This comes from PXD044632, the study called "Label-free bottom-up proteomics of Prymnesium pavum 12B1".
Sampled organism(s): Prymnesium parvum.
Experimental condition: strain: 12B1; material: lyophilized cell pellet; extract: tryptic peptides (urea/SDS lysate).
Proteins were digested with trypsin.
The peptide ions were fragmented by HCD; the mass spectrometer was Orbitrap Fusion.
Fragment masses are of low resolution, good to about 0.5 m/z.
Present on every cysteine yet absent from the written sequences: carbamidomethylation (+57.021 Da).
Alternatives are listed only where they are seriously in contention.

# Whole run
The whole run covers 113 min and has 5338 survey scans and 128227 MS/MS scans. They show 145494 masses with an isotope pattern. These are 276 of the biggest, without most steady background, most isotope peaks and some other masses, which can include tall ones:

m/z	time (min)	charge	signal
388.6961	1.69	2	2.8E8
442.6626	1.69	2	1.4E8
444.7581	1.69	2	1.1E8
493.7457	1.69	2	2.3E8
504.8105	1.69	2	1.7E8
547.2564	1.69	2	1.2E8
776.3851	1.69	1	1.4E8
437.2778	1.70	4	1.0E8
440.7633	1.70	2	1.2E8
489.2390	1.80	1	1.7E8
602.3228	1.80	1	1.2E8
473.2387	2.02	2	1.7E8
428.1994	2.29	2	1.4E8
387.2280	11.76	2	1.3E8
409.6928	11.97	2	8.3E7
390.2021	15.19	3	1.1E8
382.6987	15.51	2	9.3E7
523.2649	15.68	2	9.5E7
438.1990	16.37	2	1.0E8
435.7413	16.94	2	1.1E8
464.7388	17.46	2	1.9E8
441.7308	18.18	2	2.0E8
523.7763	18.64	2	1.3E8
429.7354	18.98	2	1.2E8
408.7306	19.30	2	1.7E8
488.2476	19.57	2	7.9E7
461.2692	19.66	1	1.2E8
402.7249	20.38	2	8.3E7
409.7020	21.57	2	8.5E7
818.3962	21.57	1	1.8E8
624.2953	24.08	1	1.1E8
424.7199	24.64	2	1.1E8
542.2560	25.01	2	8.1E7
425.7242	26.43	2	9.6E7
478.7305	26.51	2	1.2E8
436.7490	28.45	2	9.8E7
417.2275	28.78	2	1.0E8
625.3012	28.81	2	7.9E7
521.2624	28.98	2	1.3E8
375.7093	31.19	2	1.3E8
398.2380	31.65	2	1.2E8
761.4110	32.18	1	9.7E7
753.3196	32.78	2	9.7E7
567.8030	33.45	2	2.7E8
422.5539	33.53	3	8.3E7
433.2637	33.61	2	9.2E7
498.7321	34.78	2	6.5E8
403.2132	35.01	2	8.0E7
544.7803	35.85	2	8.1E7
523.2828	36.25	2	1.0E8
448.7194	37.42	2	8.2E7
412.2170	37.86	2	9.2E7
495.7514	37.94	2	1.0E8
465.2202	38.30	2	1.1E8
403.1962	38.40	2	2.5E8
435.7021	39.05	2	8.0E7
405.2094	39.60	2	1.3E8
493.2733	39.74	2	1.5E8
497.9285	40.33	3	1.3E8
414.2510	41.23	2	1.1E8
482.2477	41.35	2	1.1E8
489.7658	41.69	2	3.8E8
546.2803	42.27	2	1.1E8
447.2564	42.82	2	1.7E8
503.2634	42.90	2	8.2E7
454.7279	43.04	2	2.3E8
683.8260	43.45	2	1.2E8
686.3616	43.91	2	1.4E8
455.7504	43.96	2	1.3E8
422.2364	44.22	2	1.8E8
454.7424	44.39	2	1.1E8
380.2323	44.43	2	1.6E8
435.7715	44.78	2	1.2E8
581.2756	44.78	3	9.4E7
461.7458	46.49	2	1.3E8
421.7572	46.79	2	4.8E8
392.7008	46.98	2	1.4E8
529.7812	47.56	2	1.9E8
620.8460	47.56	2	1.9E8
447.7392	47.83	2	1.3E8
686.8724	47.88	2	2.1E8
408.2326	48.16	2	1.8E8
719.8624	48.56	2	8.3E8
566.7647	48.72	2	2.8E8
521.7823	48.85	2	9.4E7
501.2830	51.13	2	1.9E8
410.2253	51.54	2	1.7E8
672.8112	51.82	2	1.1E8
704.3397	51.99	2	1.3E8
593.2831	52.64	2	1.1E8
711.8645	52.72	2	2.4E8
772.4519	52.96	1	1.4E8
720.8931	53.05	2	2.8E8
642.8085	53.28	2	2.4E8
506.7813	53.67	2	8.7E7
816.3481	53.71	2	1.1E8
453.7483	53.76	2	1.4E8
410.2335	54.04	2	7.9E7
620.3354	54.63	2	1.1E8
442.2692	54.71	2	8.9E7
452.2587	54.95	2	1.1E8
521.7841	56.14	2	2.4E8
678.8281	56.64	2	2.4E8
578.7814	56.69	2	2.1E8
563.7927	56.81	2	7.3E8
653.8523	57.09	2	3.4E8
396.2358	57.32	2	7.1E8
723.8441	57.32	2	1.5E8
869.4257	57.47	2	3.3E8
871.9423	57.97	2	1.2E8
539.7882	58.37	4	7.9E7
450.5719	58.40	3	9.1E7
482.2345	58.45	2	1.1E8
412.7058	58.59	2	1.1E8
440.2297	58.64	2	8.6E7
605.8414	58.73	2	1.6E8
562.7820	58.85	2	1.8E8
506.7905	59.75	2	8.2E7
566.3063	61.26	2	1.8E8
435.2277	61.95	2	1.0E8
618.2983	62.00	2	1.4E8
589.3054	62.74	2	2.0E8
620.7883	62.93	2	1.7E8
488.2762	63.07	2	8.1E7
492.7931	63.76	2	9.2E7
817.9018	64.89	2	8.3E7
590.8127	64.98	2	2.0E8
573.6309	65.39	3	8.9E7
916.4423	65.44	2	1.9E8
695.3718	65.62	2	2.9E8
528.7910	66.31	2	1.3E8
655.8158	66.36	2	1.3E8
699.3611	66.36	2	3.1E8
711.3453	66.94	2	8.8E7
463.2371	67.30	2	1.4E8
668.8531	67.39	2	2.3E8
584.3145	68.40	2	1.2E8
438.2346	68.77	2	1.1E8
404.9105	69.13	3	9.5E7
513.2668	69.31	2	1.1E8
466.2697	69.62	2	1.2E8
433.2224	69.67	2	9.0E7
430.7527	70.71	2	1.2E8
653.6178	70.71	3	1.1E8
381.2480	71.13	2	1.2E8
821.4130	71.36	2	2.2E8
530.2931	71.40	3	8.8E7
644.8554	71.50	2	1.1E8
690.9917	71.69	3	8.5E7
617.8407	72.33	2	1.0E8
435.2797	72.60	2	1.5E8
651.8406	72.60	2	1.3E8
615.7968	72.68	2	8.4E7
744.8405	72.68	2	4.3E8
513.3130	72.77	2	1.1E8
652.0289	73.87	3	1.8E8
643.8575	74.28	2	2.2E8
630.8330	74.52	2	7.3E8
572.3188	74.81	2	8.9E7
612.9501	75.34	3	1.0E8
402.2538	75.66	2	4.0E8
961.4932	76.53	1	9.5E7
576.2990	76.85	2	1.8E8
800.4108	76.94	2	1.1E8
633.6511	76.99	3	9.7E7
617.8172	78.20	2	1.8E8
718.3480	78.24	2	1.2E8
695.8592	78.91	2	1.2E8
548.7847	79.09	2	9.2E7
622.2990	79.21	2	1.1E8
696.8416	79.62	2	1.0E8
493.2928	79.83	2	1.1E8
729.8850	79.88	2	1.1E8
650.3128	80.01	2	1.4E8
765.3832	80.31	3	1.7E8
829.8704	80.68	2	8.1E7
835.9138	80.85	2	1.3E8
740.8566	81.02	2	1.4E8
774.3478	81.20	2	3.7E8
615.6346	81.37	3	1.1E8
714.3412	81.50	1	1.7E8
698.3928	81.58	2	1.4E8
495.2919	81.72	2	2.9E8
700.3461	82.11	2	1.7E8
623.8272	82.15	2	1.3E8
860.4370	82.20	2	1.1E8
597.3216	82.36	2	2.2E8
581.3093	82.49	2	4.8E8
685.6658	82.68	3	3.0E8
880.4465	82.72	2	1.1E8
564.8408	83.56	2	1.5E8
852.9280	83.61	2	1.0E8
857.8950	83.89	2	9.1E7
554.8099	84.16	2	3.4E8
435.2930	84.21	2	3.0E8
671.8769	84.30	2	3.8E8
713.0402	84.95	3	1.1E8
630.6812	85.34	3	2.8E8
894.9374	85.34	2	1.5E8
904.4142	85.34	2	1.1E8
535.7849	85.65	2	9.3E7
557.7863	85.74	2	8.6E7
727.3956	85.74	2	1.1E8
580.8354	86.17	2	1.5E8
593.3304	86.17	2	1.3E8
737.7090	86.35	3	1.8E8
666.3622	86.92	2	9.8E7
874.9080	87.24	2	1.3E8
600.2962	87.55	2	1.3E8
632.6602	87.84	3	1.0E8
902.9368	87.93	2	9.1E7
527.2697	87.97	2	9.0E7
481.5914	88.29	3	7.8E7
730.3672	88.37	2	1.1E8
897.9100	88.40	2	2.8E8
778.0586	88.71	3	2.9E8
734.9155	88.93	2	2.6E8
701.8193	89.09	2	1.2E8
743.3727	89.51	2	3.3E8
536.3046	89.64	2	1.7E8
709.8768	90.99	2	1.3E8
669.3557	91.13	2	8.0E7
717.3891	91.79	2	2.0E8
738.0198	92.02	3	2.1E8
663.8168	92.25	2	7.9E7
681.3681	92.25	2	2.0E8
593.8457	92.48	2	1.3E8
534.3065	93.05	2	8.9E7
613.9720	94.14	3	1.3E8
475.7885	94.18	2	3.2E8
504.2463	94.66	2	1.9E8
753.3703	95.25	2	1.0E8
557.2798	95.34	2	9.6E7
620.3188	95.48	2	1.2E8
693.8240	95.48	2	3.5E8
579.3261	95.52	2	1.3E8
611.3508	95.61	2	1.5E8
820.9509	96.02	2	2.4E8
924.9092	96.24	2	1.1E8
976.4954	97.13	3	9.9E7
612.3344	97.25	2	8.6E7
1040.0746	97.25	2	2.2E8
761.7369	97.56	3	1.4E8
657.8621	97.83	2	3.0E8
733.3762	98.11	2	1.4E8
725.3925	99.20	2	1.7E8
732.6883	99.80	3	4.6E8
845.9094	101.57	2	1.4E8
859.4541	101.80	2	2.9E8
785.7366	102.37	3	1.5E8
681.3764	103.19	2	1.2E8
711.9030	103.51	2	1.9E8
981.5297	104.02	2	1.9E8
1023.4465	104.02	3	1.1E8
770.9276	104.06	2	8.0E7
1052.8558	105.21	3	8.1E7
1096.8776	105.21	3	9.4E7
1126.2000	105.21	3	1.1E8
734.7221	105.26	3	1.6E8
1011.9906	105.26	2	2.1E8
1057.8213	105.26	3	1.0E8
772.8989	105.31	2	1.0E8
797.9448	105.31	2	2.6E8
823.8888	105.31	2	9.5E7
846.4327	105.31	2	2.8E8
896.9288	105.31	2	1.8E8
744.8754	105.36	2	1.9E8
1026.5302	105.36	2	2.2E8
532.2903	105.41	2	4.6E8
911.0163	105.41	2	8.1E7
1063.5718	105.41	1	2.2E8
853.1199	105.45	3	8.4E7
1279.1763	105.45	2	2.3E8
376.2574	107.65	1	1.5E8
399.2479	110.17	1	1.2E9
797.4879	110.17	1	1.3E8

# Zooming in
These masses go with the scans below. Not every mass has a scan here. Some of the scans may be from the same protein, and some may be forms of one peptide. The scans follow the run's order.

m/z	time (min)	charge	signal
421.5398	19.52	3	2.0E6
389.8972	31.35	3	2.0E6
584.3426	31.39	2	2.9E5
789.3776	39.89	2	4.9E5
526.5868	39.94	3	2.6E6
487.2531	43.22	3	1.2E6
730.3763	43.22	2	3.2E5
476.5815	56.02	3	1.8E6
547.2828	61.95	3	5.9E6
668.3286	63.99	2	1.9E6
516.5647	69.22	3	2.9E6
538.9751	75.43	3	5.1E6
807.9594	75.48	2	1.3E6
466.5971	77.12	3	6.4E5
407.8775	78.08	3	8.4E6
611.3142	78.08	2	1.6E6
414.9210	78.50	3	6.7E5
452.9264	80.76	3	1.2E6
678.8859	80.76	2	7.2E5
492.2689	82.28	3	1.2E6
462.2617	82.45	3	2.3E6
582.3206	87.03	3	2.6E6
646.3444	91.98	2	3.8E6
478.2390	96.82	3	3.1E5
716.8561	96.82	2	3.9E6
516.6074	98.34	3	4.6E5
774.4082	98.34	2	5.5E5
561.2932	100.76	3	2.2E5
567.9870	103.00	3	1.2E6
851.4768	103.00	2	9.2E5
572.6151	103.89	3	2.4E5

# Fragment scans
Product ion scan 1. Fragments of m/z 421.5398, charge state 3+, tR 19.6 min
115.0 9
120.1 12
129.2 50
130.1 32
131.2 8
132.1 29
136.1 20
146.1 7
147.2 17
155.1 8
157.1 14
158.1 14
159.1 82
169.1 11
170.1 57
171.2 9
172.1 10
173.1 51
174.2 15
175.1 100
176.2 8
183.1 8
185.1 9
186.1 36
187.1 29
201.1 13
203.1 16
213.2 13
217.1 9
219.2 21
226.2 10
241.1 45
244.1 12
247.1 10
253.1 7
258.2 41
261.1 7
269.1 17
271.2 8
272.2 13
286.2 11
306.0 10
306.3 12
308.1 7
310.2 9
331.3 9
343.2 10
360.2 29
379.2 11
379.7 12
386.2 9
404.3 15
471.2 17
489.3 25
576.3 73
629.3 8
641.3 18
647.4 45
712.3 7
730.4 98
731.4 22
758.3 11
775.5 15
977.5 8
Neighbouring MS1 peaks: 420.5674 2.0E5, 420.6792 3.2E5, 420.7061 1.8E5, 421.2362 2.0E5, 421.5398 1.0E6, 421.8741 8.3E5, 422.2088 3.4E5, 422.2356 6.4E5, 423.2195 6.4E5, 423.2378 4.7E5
Candidate peptides:
1. WVSDQASEGKR [99%]
Marked peaks: 175.1 (y1) | 360.2 (y3) | 489.3 (y4) | 576.3 (y5) | 647.4 (y6) | 775.5 (y7) | 977.5 (y9) | 286.2 (b2) | 157.1 (y1-H2O) | 343.2 (y3-NH3) | 629.3 (y6-H2O) | 258.2 (a2) | 159.1 (immonium W)

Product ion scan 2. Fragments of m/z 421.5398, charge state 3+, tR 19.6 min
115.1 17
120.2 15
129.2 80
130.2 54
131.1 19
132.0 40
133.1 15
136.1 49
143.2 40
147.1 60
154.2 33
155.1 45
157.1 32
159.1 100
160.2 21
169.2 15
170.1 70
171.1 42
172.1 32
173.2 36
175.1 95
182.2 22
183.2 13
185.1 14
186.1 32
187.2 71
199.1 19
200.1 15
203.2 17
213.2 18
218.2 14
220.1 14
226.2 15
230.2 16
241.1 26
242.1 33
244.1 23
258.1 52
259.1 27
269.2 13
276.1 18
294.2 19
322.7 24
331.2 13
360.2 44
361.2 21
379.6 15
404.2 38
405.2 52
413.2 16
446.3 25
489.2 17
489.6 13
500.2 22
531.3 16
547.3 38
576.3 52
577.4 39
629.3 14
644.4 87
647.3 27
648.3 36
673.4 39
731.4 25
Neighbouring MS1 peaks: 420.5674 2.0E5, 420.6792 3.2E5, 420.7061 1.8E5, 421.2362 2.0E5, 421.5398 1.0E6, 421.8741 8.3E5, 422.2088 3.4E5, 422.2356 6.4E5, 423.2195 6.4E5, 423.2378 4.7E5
Same precursor as scan 1 and at about the same time. Recurring here: scan 1's y1, y3, y5 and y6.
Candidate peptides:
1. WVSDQASEGKR [99%]
Marked peaks: 175.1 (y1) | 360.2 (y3) | 576.3 (y5) | 647.3 (y6) | 157.1 (y1-H2O) | 258.1 (a2) | 489.2 (y4 or y9^2) | 159.1 (immonium W)

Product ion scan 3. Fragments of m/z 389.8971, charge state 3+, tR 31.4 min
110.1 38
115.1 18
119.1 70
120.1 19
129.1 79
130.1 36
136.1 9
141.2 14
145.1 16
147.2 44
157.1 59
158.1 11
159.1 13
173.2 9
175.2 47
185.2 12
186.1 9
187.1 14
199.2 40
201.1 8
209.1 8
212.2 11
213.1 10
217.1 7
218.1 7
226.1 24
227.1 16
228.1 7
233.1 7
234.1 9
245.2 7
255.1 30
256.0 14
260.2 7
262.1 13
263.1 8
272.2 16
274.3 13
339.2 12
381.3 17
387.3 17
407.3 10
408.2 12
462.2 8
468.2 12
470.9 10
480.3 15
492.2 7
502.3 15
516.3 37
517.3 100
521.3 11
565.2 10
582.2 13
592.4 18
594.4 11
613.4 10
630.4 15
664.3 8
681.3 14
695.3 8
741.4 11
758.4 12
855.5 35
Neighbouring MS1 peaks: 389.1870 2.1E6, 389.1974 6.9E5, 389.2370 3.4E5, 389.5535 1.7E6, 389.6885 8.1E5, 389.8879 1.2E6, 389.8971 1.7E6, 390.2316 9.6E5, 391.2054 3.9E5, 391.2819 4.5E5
Candidate peptides:
1. AIKPQQDLVR [99%]
Marked peaks: 175.2 (y1) | 274.3 (y2) | 387.3 (y3) | 502.3 (y4) | 630.4 (y5) | 758.4 (y6) | 855.5 (y7) | 492.2 (y8^2) | 185.2 (b2) | 741.4 (y6-NH3)

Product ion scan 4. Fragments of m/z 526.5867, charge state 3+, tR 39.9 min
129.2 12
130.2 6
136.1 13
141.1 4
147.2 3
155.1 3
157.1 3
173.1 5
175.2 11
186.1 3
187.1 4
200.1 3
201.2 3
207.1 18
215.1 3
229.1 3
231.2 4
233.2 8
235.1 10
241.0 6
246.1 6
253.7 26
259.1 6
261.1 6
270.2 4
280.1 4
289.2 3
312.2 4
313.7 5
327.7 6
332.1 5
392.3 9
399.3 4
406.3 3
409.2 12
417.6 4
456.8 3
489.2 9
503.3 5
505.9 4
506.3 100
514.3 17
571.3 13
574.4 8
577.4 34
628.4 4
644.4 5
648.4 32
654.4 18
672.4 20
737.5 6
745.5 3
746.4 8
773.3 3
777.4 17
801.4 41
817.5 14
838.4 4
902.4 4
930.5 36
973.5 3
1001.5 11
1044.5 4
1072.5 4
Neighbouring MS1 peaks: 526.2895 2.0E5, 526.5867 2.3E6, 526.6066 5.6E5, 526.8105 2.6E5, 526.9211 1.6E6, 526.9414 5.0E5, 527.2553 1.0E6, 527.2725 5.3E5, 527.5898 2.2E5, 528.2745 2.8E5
Candidate peptides:
1. RLEDGTEEAAPYAR [99%]
Marked peaks: 175.2 (y1) | 246.1 (y2) | 409.2 (y3) | 506.3 (y4) | 253.7 (y4^2) | 577.4 (y5) | 289.2 (y5^2) | 648.4 (y6) | 777.4 (y7) | 270.2 (b2) | 399.3 (b3) | 200.1 (b3^2) | 514.3 (b4) | 571.3 (b5) | 672.4 (b6) | 801.4 (b7) | 930.5 (b8) | 1001.5 (b9) | 1072.5 (b10) | 157.1 (y1-H2O) | 489.2 (y4-NH3) | 654.4 (b6-H2O) | 129.2 (a1) | 644.4 (a6) | 392.3 (y3-NH3 or b7-H2O^2) | 136.1 (immonium Y)

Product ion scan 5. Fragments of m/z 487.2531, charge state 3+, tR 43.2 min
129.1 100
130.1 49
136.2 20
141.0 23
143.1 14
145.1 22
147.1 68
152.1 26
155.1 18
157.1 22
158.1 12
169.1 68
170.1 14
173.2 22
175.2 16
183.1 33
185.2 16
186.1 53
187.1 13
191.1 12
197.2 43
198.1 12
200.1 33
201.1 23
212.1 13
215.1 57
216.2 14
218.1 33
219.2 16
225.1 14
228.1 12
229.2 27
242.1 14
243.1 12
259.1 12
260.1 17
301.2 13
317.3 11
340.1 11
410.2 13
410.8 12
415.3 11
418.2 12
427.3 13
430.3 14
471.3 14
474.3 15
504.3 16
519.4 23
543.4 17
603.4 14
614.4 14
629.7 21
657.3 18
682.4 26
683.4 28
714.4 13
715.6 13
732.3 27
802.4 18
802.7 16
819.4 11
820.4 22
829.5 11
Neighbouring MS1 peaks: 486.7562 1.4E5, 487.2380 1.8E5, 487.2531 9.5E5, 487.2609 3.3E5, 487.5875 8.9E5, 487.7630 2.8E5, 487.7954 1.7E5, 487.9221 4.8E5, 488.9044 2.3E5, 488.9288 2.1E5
Candidate peptides:
1. GQQVEVHYTGTLK [99%]
Marked peaks: 147.1 (y1) | 418.2 (y4) | 519.4 (y5) | 682.4 (y6) | 819.4 (y7) | 410.2 (y7^2) | 186.1 (b2) | 471.3 (b8^2) | 657.3 (b12^2) | 129.1 (y1-H2O) | 169.1 (b2-NH3) | 136.2 (immonium Y)

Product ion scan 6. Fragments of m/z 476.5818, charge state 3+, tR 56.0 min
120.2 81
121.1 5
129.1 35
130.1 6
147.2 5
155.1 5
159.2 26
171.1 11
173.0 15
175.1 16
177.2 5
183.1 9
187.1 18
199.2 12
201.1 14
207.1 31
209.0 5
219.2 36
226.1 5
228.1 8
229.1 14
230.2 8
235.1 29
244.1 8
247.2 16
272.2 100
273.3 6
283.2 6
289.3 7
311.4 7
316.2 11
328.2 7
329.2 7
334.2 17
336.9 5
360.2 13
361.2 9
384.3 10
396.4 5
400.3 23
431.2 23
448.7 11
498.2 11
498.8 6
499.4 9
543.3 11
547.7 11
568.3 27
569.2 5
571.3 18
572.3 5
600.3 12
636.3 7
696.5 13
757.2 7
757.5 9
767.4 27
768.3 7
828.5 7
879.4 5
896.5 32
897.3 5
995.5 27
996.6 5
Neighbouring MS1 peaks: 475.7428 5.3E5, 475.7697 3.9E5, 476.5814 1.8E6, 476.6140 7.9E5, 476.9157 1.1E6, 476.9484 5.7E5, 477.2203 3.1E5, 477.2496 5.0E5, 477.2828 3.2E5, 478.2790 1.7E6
Candidate peptides:
1. VSFVVEAQHAANR [99%]
Marked peaks: 175.1 (y1) | 289.3 (y2) | 360.2 (y3) | 431.2 (y4) | 568.3 (y5) | 696.5 (y6) | 767.4 (y7) | 384.3 (y7^2) | 896.5 (y8) | 448.7 (y8^2) | 995.5 (y9) | 498.2 (y9^2) | 547.7 (y10^2) | 187.1 (b2) | 334.2 (b3) | 272.2 (y2-NH3) | 879.4 (y8-NH3) | 316.2 (b3-H2O) | 159.2 (a2) | 120.2 (immonium F) | 569.2 (y5+i) | 768.3 (y7+i) | 897.3 (y8+i) | 996.6 (y9+i)

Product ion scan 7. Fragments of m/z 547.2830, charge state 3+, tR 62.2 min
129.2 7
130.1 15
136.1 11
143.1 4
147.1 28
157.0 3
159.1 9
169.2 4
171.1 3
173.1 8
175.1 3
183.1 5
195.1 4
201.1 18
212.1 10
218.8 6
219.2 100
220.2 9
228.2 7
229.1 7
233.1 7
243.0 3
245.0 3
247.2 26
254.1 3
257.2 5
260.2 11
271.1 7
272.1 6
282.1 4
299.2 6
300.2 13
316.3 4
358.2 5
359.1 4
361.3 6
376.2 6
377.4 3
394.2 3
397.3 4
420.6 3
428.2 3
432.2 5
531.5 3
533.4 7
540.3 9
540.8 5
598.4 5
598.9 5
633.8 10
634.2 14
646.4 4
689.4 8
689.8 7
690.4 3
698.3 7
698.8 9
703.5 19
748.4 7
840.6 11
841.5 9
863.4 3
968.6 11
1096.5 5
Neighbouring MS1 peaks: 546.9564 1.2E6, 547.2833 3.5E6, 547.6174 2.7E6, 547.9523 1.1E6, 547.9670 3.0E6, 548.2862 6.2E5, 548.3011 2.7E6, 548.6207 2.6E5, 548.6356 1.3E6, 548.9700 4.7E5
Candidate peptides: none found

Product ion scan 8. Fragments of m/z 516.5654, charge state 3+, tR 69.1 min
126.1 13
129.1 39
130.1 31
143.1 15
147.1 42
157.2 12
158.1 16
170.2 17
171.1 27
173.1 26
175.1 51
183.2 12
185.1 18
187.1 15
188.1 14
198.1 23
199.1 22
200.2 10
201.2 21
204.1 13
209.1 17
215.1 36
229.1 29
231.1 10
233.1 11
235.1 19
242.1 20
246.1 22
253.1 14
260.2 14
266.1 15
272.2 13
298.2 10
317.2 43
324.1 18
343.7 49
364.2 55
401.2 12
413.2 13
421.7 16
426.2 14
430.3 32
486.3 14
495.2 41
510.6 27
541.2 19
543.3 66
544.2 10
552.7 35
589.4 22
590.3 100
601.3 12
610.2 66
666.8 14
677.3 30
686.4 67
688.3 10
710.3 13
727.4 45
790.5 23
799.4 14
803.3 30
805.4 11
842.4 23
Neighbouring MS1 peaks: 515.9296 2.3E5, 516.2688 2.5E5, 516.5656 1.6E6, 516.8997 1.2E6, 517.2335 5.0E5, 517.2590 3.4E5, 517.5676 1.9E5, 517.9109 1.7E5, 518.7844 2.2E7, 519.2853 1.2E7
Candidate peptides:
1. QSLDDFDHCLAAR [99%]
Marked peaks: 175.1 (y1) | 246.1 (y2) | 317.2 (y3) | 430.3 (y4) | 590.3 (y5) | 727.4 (y6) | 364.2 (y6^2) | 842.4 (y7) | 421.7 (y7^2) | 495.2 (y8^2) | 552.7 (y9^2) | 610.2 (y10^2) | 666.8 (y11^2) | 158.1 (y1-NH3) | 198.1 (b2-H2O) | 426.2 (b4-H2O) | 688.3 (b6-H2O) | 710.3 (y12^2 or y6-NH3) | 510.6 (precursor-H2O^3)

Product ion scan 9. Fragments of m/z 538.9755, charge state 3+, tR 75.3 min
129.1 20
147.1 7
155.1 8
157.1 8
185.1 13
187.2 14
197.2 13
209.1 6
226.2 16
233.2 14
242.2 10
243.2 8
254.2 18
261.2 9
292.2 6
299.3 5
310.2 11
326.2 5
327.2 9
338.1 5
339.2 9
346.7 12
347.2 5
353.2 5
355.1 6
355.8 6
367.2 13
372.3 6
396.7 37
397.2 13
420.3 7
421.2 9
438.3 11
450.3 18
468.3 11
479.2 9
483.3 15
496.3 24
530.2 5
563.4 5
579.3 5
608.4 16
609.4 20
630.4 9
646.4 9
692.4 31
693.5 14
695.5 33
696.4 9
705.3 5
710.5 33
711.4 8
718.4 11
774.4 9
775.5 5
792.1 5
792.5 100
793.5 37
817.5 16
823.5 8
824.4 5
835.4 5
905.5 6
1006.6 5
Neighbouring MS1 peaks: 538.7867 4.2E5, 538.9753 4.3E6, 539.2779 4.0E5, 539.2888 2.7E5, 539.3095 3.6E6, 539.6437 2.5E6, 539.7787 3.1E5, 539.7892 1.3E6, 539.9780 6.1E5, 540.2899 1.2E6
Candidate peptides:
1. NKPGVITLPSGLQYK [99%]
Marked peaks: 147.1 (y1) | 310.2 (y2) | 438.3 (y3) | 608.4 (y5) | 695.5 (y6) | 792.5 (y7) | 396.7 (y7^2) | 905.5 (y8) | 1006.6 (y9) | 397.2 (b4) | 496.3 (b5) | 609.4 (b6) | 710.5 (b7) | 355.8 (b7^2) | 823.5 (b8) | 129.1 (y1-H2O) | 292.2 (y2-H2O) | 420.3 (y3-H2O) | 421.2 (y3-NH3) | 226.2 (b2-NH3) | 479.2 (b5-NH3) | 692.4 (b7-H2O) | 346.7 (b7-H2O^2) | 468.3 (a5) | 693.5 (b7-H2O+i) | 696.4 (y6+i) | 711.4 (b7+i) | 793.5 (y7+i) | 824.4 (b8+i)

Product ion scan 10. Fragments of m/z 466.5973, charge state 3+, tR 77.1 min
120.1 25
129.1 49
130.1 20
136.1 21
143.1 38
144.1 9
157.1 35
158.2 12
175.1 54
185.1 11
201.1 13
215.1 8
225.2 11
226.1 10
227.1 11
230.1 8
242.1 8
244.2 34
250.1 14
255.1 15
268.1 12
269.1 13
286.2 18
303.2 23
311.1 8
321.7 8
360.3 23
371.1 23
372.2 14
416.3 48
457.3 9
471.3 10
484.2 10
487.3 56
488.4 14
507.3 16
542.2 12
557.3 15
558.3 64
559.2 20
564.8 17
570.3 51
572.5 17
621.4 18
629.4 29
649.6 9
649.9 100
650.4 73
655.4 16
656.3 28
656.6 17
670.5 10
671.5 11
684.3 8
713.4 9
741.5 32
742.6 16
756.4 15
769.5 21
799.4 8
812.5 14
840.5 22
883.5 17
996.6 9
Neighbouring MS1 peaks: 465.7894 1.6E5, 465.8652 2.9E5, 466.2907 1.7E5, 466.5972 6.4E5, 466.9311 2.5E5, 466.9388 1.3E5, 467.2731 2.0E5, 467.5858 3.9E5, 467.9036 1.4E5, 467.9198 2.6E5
Candidate peptides:
1. VGIDRDLAAALQR [99%]
Marked peaks: 175.1 (y1) | 303.2 (y2) | 416.3 (y3) | 487.3 (y4) | 244.2 (y4^2) | 558.3 (y5) | 629.4 (y6) | 507.3 (y9^2) | 564.8 (y10^2) | 621.4 (y11^2) | 649.9 (y12^2) | 157.1 (b2) | 656.3 (b6) | 769.5 (b7) | 840.5 (b8) | 286.2 (y2-NH3) | 996.6 (y9-NH3) | 129.1 (a2) | 242.1 (a3) | 488.4 (y4+i) | 559.2 (y5+i)

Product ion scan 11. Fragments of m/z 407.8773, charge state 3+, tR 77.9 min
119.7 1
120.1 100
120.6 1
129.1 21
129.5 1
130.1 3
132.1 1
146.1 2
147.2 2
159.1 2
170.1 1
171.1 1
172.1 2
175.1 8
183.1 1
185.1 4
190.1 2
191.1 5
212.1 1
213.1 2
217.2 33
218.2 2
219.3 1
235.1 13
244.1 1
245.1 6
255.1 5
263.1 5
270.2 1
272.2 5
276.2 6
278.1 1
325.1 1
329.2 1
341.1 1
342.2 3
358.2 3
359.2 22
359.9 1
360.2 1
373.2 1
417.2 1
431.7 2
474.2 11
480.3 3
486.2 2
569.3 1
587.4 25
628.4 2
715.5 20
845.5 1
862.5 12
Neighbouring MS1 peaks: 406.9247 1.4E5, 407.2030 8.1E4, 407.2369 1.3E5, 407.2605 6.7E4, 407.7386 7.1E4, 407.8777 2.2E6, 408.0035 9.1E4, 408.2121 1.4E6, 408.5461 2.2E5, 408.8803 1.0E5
Candidate peptides:
1. FDPFKLDSPR [99%]
Marked peaks: 175.1 (y1) | 272.2 (y2) | 359.2 (y3) | 474.2 (y4) | 587.4 (y5) | 715.5 (y6) | 358.2 (y6^2) | 862.5 (y7) | 480.3 (y8^2) | 263.1 (b2) | 255.1 (y2-NH3) | 245.1 (b2-H2O) | 235.1 (a2) | 120.1 (immonium F)

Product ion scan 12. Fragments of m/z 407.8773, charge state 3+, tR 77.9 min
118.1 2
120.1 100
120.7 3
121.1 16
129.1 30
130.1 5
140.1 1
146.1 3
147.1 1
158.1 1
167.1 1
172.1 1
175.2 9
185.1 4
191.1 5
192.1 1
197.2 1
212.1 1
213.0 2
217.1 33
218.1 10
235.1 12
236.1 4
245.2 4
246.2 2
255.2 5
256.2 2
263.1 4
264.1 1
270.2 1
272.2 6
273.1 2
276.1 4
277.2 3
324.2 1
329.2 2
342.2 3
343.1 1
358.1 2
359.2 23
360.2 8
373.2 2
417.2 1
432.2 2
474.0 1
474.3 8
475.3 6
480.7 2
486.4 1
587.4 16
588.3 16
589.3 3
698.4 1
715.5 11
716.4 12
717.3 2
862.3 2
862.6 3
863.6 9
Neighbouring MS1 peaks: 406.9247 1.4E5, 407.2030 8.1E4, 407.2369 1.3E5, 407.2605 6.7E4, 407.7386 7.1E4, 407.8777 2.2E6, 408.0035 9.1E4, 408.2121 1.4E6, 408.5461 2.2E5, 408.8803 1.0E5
Same precursor as scan 11 and at about the same time. Shared peaks include that scan's b2, y1, y2, y3, y4, y5, y6 and y7.
Candidate peptides:
1. FDPFKLDSPR [99%]
Marked peaks: 175.2 (y1) | 272.2 (y2) | 359.2 (y3) | 474.3 (y4) | 587.4 (y5) | 715.5 (y6) | 862.6 (y7) | 263.1 (b2) | 863.6 (b7) | 255.2 (y2-NH3) | 245.2 (b2-H2O) | 235.1 (a2) | 120.1 (immonium F)

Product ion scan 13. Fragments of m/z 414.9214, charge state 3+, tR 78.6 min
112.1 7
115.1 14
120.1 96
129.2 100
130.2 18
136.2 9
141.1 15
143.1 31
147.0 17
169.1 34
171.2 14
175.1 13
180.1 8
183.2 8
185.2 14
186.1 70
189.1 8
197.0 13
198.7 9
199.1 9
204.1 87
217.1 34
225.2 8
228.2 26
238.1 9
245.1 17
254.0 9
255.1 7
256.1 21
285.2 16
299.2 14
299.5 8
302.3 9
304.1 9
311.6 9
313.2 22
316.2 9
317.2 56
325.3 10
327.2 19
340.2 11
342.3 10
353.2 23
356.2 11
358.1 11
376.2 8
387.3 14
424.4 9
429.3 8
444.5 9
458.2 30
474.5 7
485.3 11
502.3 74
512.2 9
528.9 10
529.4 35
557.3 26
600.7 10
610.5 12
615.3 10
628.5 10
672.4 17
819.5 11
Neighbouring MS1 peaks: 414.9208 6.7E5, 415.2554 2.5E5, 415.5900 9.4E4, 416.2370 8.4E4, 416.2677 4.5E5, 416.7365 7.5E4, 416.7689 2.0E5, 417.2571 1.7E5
Candidate peptides:
1. VKVPFGIGQIGK [99%]
Marked peaks: 147.0 (y1) | 204.1 (y2) | 317.2 (y3) | 502.3 (y5) | 615.3 (y6) | 672.4 (y7) | 819.5 (y8) | 228.2 (b2) | 327.2 (b3) | 424.4 (b4) | 129.2 (y1-H2O) | 186.1 (y2-H2O) | 299.2 (y3-H2O or a3) | 120.1 (immonium F)

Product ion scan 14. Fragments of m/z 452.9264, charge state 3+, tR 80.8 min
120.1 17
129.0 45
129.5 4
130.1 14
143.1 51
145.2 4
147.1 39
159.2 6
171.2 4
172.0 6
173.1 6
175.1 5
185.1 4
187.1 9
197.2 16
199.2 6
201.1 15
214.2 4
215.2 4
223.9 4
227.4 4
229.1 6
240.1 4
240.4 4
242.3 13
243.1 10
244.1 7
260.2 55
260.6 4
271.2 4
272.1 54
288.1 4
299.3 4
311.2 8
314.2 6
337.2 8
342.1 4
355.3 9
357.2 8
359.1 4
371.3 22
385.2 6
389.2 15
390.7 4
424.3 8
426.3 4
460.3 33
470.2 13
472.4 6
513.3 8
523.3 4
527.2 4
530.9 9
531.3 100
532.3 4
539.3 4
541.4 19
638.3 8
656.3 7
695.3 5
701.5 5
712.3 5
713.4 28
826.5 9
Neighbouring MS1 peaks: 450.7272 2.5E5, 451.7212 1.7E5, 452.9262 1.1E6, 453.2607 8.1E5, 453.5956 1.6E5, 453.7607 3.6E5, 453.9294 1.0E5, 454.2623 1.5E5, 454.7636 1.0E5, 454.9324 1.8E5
Candidate peptides:
1. KLLDADGIAAELK [99%]
Marked peaks: 147.1 (y1) | 260.2 (y2) | 389.2 (y3) | 460.3 (y4) | 531.3 (y5) | 701.5 (y7) | 242.3 (b2) | 355.3 (b3) | 470.2 (b4) | 541.4 (b5) | 271.2 (b5^2) | 656.3 (b6) | 713.4 (b7) | 357.2 (b7^2) | 826.5 (b8) | 129.0 (y1-H2O) | 371.3 (y3-H2O) | 523.3 (b5-H2O) | 638.3 (b6-H2O) | 695.3 (b7-H2O) | 214.2 (a2) | 532.3 (y5+i)

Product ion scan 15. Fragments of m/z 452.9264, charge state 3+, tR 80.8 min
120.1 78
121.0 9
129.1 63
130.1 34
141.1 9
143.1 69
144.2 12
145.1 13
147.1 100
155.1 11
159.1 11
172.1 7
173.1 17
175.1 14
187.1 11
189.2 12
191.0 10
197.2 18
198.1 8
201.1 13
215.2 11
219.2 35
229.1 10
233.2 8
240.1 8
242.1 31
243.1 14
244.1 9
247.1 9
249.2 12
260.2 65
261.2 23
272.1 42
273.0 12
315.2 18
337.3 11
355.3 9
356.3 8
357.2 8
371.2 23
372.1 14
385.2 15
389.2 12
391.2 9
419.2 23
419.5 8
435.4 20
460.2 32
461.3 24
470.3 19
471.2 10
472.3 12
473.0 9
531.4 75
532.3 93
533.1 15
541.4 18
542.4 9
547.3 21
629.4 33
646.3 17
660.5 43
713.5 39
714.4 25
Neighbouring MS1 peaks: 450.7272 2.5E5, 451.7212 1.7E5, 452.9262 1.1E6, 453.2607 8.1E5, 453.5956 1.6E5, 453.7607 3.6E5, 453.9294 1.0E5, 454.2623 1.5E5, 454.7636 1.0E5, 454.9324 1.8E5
Same precursor as scan 14 and at about the same time. Shared peaks include that scan's b4, b5, b7, y1, y2, y3, y4 and y5.
Candidate peptides:
1. KLLDADGIAAELK [99%]
Marked peaks: 147.1 (y1) | 260.2 (y2) | 389.2 (y3) | 460.2 (y4) | 531.4 (y5) | 242.1 (b2) | 355.3 (b3) | 470.3 (b4) | 541.4 (b5) | 713.5 (b7) | 129.1 (y1-H2O) | 371.2 (y3-H2O) | 337.3 (b3-H2O)

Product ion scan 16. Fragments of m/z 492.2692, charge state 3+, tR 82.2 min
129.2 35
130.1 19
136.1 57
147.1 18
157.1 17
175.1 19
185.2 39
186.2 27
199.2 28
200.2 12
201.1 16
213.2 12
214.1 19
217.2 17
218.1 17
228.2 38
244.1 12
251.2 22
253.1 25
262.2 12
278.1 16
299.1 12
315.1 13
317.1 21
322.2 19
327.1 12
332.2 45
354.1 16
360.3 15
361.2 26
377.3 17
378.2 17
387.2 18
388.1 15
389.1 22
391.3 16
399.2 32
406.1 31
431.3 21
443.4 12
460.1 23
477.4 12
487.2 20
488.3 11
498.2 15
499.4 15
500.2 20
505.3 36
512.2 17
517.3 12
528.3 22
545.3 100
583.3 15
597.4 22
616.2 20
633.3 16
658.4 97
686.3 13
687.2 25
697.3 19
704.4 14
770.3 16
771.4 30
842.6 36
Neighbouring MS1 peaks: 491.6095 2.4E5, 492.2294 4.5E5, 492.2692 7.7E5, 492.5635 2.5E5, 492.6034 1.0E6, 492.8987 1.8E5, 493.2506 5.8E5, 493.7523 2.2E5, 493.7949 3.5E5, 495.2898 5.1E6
Candidate peptides:
1. QGGYVQALINVNAK [99%]
Marked peaks: 147.1 (y1) | 218.1 (y2) | 332.2 (y3) | 431.3 (y4) | 545.3 (y5) | 658.4 (y6) | 771.4 (y7) | 842.6 (y8) | 406.1 (b4) | 505.3 (b5) | 633.3 (b6) | 704.4 (b7) | 129.2 (y1-H2O) | 528.3 (y5-NH3) | 136.1 (immonium Y)

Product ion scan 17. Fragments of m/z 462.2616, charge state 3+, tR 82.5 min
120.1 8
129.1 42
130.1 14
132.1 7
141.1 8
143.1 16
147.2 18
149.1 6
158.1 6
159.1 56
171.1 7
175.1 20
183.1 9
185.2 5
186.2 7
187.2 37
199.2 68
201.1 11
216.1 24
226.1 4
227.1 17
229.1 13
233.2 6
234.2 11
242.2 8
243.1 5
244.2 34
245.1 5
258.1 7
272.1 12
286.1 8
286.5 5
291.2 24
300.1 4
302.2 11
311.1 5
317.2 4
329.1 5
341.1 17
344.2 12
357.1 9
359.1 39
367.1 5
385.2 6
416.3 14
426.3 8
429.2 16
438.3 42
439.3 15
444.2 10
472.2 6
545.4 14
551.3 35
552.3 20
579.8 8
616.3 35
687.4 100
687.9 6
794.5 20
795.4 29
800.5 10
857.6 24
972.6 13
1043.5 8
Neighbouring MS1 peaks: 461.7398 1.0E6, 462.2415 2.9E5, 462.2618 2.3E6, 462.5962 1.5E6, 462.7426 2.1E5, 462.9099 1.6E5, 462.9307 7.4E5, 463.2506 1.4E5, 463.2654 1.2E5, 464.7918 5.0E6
Candidate peptides:
1. LLDADGIAAELKR [99%]
Marked peaks: 175.1 (y1) | 416.3 (y3) | 545.4 (y4) | 616.3 (y5) | 687.4 (y6) | 344.2 (y6^2) | 800.5 (y7) | 857.6 (y8) | 429.2 (y8^2) | 972.6 (y9) | 1043.5 (y10) | 579.8 (y11^2) | 227.1 (b2) | 158.1 (y1-NH3) | 199.2 (a2)

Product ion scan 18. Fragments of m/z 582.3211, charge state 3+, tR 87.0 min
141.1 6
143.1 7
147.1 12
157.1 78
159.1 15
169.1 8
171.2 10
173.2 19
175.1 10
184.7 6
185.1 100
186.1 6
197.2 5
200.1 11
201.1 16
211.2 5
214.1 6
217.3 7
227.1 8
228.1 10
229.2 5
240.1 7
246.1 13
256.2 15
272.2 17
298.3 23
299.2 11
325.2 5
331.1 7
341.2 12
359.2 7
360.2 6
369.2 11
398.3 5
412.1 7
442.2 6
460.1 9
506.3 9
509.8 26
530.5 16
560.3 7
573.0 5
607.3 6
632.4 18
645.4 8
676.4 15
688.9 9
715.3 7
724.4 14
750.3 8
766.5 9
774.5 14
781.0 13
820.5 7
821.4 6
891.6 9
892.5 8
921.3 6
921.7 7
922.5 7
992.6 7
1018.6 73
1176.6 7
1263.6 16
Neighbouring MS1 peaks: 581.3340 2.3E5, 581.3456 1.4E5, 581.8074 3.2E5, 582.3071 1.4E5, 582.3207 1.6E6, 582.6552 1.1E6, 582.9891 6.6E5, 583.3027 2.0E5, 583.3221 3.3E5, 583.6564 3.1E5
Candidate peptides:
1. LALALSGTPFEDNRIK [99%]
Marked peaks: 147.1 (y1) | 530.5 (y4) | 645.4 (y5) | 774.5 (y6) | 921.3 (y7) | 1018.6 (y8) | 509.8 (y8^2) | 560.3 (y9^2) | 1176.6 (y10) | 1263.6 (y11) | 632.4 (y11^2) | 688.9 (y12^2) | 724.4 (y13^2) | 781.0 (y14^2) | 185.1 (b2) | 298.3 (b3) | 369.2 (b4) | 398.3 (y3-H2O) | 715.3 (y13-H2O^2) | 157.1 (a2)

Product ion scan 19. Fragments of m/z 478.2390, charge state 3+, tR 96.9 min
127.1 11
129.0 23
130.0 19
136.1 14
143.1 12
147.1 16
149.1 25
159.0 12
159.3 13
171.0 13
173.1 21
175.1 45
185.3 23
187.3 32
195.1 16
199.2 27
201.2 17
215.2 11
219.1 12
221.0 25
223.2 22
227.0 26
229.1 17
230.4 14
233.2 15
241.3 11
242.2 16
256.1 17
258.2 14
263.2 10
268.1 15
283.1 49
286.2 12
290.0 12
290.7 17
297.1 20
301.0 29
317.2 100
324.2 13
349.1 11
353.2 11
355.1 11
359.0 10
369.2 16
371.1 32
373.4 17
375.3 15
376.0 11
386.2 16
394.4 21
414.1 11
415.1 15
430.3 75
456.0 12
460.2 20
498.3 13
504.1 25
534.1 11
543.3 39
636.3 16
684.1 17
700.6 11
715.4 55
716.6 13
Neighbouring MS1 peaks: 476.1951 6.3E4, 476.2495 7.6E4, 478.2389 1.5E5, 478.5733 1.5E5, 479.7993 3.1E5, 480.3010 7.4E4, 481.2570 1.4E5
Candidate peptides:
1. AGEDMTIGDLIAAR [99%]
Marked peaks: 175.1 (y1) | 317.2 (y3) | 430.3 (y4) | 543.3 (y5) | 715.4 (y7) | 129.0 (b2) | 187.3 (b4^2) | 229.1 (y2-NH3)

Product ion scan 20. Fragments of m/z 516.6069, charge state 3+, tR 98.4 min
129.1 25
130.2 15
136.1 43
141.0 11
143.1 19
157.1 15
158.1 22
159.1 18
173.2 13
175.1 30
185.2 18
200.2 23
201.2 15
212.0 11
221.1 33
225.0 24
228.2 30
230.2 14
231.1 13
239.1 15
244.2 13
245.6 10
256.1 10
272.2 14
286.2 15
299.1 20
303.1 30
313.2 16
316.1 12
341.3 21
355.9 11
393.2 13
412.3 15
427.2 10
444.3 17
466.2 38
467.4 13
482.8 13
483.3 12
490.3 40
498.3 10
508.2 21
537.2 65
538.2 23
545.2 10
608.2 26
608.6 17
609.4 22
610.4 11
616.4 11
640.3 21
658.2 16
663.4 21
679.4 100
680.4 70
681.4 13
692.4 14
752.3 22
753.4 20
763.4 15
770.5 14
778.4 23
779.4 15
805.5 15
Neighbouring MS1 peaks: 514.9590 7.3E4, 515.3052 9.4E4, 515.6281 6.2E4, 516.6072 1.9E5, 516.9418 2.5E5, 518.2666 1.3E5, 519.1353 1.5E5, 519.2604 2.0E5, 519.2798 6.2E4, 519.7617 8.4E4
Candidate peptides:
1. GATEAINLVAAAYGAR [99%]
Marked peaks: 175.1 (y1) | 303.1 (y3) | 466.2 (y4) | 537.2 (y5) | 608.2 (y6) | 679.4 (y7) | 778.4 (y8) | 129.1 (b2) | 230.2 (b3) | 770.5 (b8) | 157.1 (y1-H2O) | 158.1 (y1-NH3) | 228.2 (y2-H2O) | 286.2 (y3-NH3) | 640.3 (b7-NH3) | 136.1 (immonium Y) | 467.4 (y4+i) | 538.2 (y5+i) | 779.4 (y8+i)

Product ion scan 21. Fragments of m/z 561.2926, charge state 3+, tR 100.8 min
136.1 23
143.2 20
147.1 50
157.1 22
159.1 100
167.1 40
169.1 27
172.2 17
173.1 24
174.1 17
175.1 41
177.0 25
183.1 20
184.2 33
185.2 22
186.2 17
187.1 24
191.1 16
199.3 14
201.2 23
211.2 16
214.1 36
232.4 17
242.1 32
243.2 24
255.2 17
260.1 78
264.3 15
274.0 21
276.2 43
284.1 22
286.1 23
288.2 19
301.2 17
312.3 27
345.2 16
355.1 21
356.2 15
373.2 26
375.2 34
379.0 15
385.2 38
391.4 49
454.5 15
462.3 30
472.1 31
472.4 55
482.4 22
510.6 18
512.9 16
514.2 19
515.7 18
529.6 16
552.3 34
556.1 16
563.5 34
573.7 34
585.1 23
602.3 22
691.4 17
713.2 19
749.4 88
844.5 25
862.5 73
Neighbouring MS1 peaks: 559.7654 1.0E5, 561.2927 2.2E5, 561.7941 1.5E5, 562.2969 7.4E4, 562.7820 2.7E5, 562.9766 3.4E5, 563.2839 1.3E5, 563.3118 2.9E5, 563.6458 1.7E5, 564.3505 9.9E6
Candidate peptides:
1. VGEVAEAAEGGVVLPER [75%]
Marked peaks: 175.1 (y1) | 201.2 (y3^2) | 514.2 (y4) | 157.1 (b2) | 286.1 (b3) | 385.2 (b4) | 585.1 (b6 or b13^2)

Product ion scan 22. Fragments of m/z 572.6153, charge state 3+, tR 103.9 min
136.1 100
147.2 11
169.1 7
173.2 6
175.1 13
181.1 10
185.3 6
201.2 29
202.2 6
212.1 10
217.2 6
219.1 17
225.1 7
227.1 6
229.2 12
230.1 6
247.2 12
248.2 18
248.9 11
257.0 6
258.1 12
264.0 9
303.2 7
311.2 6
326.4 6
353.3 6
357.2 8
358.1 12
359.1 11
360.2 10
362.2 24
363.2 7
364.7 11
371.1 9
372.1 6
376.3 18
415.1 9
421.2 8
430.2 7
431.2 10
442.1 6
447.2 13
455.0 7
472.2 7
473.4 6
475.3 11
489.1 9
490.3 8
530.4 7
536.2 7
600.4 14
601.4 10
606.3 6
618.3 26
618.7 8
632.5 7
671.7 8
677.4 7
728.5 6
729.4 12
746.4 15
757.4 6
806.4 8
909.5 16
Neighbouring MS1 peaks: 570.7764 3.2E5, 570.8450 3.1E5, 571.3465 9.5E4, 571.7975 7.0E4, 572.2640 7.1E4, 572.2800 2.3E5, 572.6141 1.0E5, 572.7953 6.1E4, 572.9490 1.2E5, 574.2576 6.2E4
Candidate peptides:
1. FVDLMAEYQEIQTK with an M+1 precursor [99%]
Marked peaks: 147.2 (y1) | 248.2 (y2) | 376.3 (y3) | 618.3 (y5) | 746.4 (y6) | 909.5 (y7) | 247.2 (b2) | 362.2 (b3) | 475.3 (b4) | 606.3 (b5) | 806.4 (b7) | 600.4 (y5-H2O) | 728.5 (y6-H2O) | 729.4 (y6-NH3) | 229.2 (b2-H2O) | 219.1 (a2) | 136.1 (immonium Y) | 363.2 (b3+i)

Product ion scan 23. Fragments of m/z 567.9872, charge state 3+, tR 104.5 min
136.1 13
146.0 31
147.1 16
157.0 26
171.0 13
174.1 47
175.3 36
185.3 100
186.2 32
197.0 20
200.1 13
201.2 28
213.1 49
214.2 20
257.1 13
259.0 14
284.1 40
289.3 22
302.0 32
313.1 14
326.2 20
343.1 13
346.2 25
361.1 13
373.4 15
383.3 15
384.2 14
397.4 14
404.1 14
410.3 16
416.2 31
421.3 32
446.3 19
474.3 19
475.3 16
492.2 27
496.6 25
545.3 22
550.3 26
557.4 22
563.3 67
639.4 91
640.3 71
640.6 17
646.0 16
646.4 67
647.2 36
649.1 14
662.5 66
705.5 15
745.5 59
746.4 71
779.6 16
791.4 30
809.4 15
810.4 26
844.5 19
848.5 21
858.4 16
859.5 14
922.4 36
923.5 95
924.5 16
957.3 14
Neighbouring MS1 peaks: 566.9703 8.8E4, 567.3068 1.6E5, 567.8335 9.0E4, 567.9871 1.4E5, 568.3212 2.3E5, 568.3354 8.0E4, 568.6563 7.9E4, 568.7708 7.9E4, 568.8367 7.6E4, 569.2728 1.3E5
Candidate peptides:
1. LAM[+15.9949]AATLGVIVTEAGIR [99%]
Marked peaks: 416.2 (y4) | 545.3 (y5) | 646.4 (y6) | 858.4 (y8) | 185.3 (b2) | 474.3 (b5) | 844.5 (b9) | 557.4 (b6-H2O) | 446.3 (a5) | 373.4 (b8^2 or y7^2) | 745.5 (y7 or b8) | 647.2 (y6+i)

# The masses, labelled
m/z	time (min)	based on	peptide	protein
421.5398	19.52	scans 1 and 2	WVSDQASEGKR	Protein kinase domain-containing protein (A0AB34IY78)
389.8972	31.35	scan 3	AIKPQQDLVR	Membrane insertase YidC/Oxa/ALB C-terminal domain-containing protein (A0AB34IZI5)
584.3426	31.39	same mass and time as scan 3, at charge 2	AIKPQQDLVR	Membrane insertase YidC/Oxa/ALB C-terminal domain-containing protein (A0AB34IZI5)
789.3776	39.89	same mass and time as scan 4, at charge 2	RLEDGTEEAAPYAR	Uncharacterized protein (A0AB34IIR4)
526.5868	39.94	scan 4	RLEDGTEEAAPYAR	Uncharacterized protein (A0AB34IIR4)
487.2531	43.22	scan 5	GQQVEVHYTGTLK	peptidylprolyl isomerase (A0AB34IF08)
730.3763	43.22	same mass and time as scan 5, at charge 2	GQQVEVHYTGTLK	peptidylprolyl isomerase (A0AB34IF08)
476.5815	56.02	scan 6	VSFVVEAQHAANR	Uncharacterized protein (A0AB34IIR4)
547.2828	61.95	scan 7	unknown	-
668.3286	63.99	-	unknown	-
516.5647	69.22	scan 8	QSLDDFDHCLAAR	Uncharacterized protein (A0AB34IRV4)
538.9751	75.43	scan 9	NKPGVITLPSGLQYK	peptidylprolyl isomerase (A0AB34JHT7)
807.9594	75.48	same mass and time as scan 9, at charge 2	NKPGVITLPSGLQYK	peptidylprolyl isomerase (A0AB34JHT7)
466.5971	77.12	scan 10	VGIDRDLAAALQR	FAD/NAD(P)-binding domain-containing protein (A0AB34K2N0)
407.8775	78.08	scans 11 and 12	FDPFKLDSPR	Uncharacterized protein (A0AB34JCP4)
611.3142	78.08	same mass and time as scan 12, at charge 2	FDPFKLDSPR	Uncharacterized protein (A0AB34JCP4)
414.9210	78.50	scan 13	VKVPFGIGQIGK	glycine--tRNA ligase (A0AB34IK99)
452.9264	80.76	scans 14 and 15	KLLDADGIAAELK	peptidylprolyl isomerase (A0AB34JHT7)
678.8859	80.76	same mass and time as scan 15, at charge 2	KLLDADGIAAELK	peptidylprolyl isomerase (A0AB34JHT7)
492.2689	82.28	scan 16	QGGYVQALINVNAK	Uncharacterized protein (A0AB34K346)
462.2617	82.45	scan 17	LLDADGIAAELKR	peptidylprolyl isomerase (A0AB34JHT7)
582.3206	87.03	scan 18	LALALSGTPFEDNRIK	Glutathione transferase (A0AB34K9P9)
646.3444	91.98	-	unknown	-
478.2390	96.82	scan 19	AGEDMTIGDLIAAR	Major facilitator superfamily (MFS) profile domain-containing protein (A0AB34K1R0)
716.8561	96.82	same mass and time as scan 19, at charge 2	AGEDMTIGDLIAAR	Major facilitator superfamily (MFS) profile domain-containing protein (A0AB34K1R0)
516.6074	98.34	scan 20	GATEAINLVAAAYGAR	cysteine desulfurase (A0AB34IPJ2)
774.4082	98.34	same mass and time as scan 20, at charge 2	GATEAINLVAAAYGAR	cysteine desulfurase (A0AB34IPJ2)
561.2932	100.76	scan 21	VGEVAEAAEGGVVLPER (uncertain)	DNA polymerase V (A0AB34JUA7), if the peptide is right
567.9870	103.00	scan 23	LAM[+15.9949]AATLGVIVTEAGIR	Uncharacterized protein (A0AB34IPY8)
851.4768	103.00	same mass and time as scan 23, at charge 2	LAM[+15.9949]AATLGVIVTEAGIR	Uncharacterized protein (A0AB34IPY8)
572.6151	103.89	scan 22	FVDLMAEYQEIQTK with an M+1 precursor	t-SNARE coiled-coil homology domain-containing protein (A0AB34IDR0)

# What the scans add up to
- Scans 4 and 6: 2 peptides of Uncharacterized protein (AB1Y20_012749, A0AB34IIR4). These scans cover residues 70-82 and 208-221 of its 883 residues.
- Scans 9, 14, 15 and 17: 3 peptides of peptidylprolyl isomerase (AB1Y20_022100, A0AB34JHT7). These scans cover residues 34-48 and 181-194 of its 225 residues.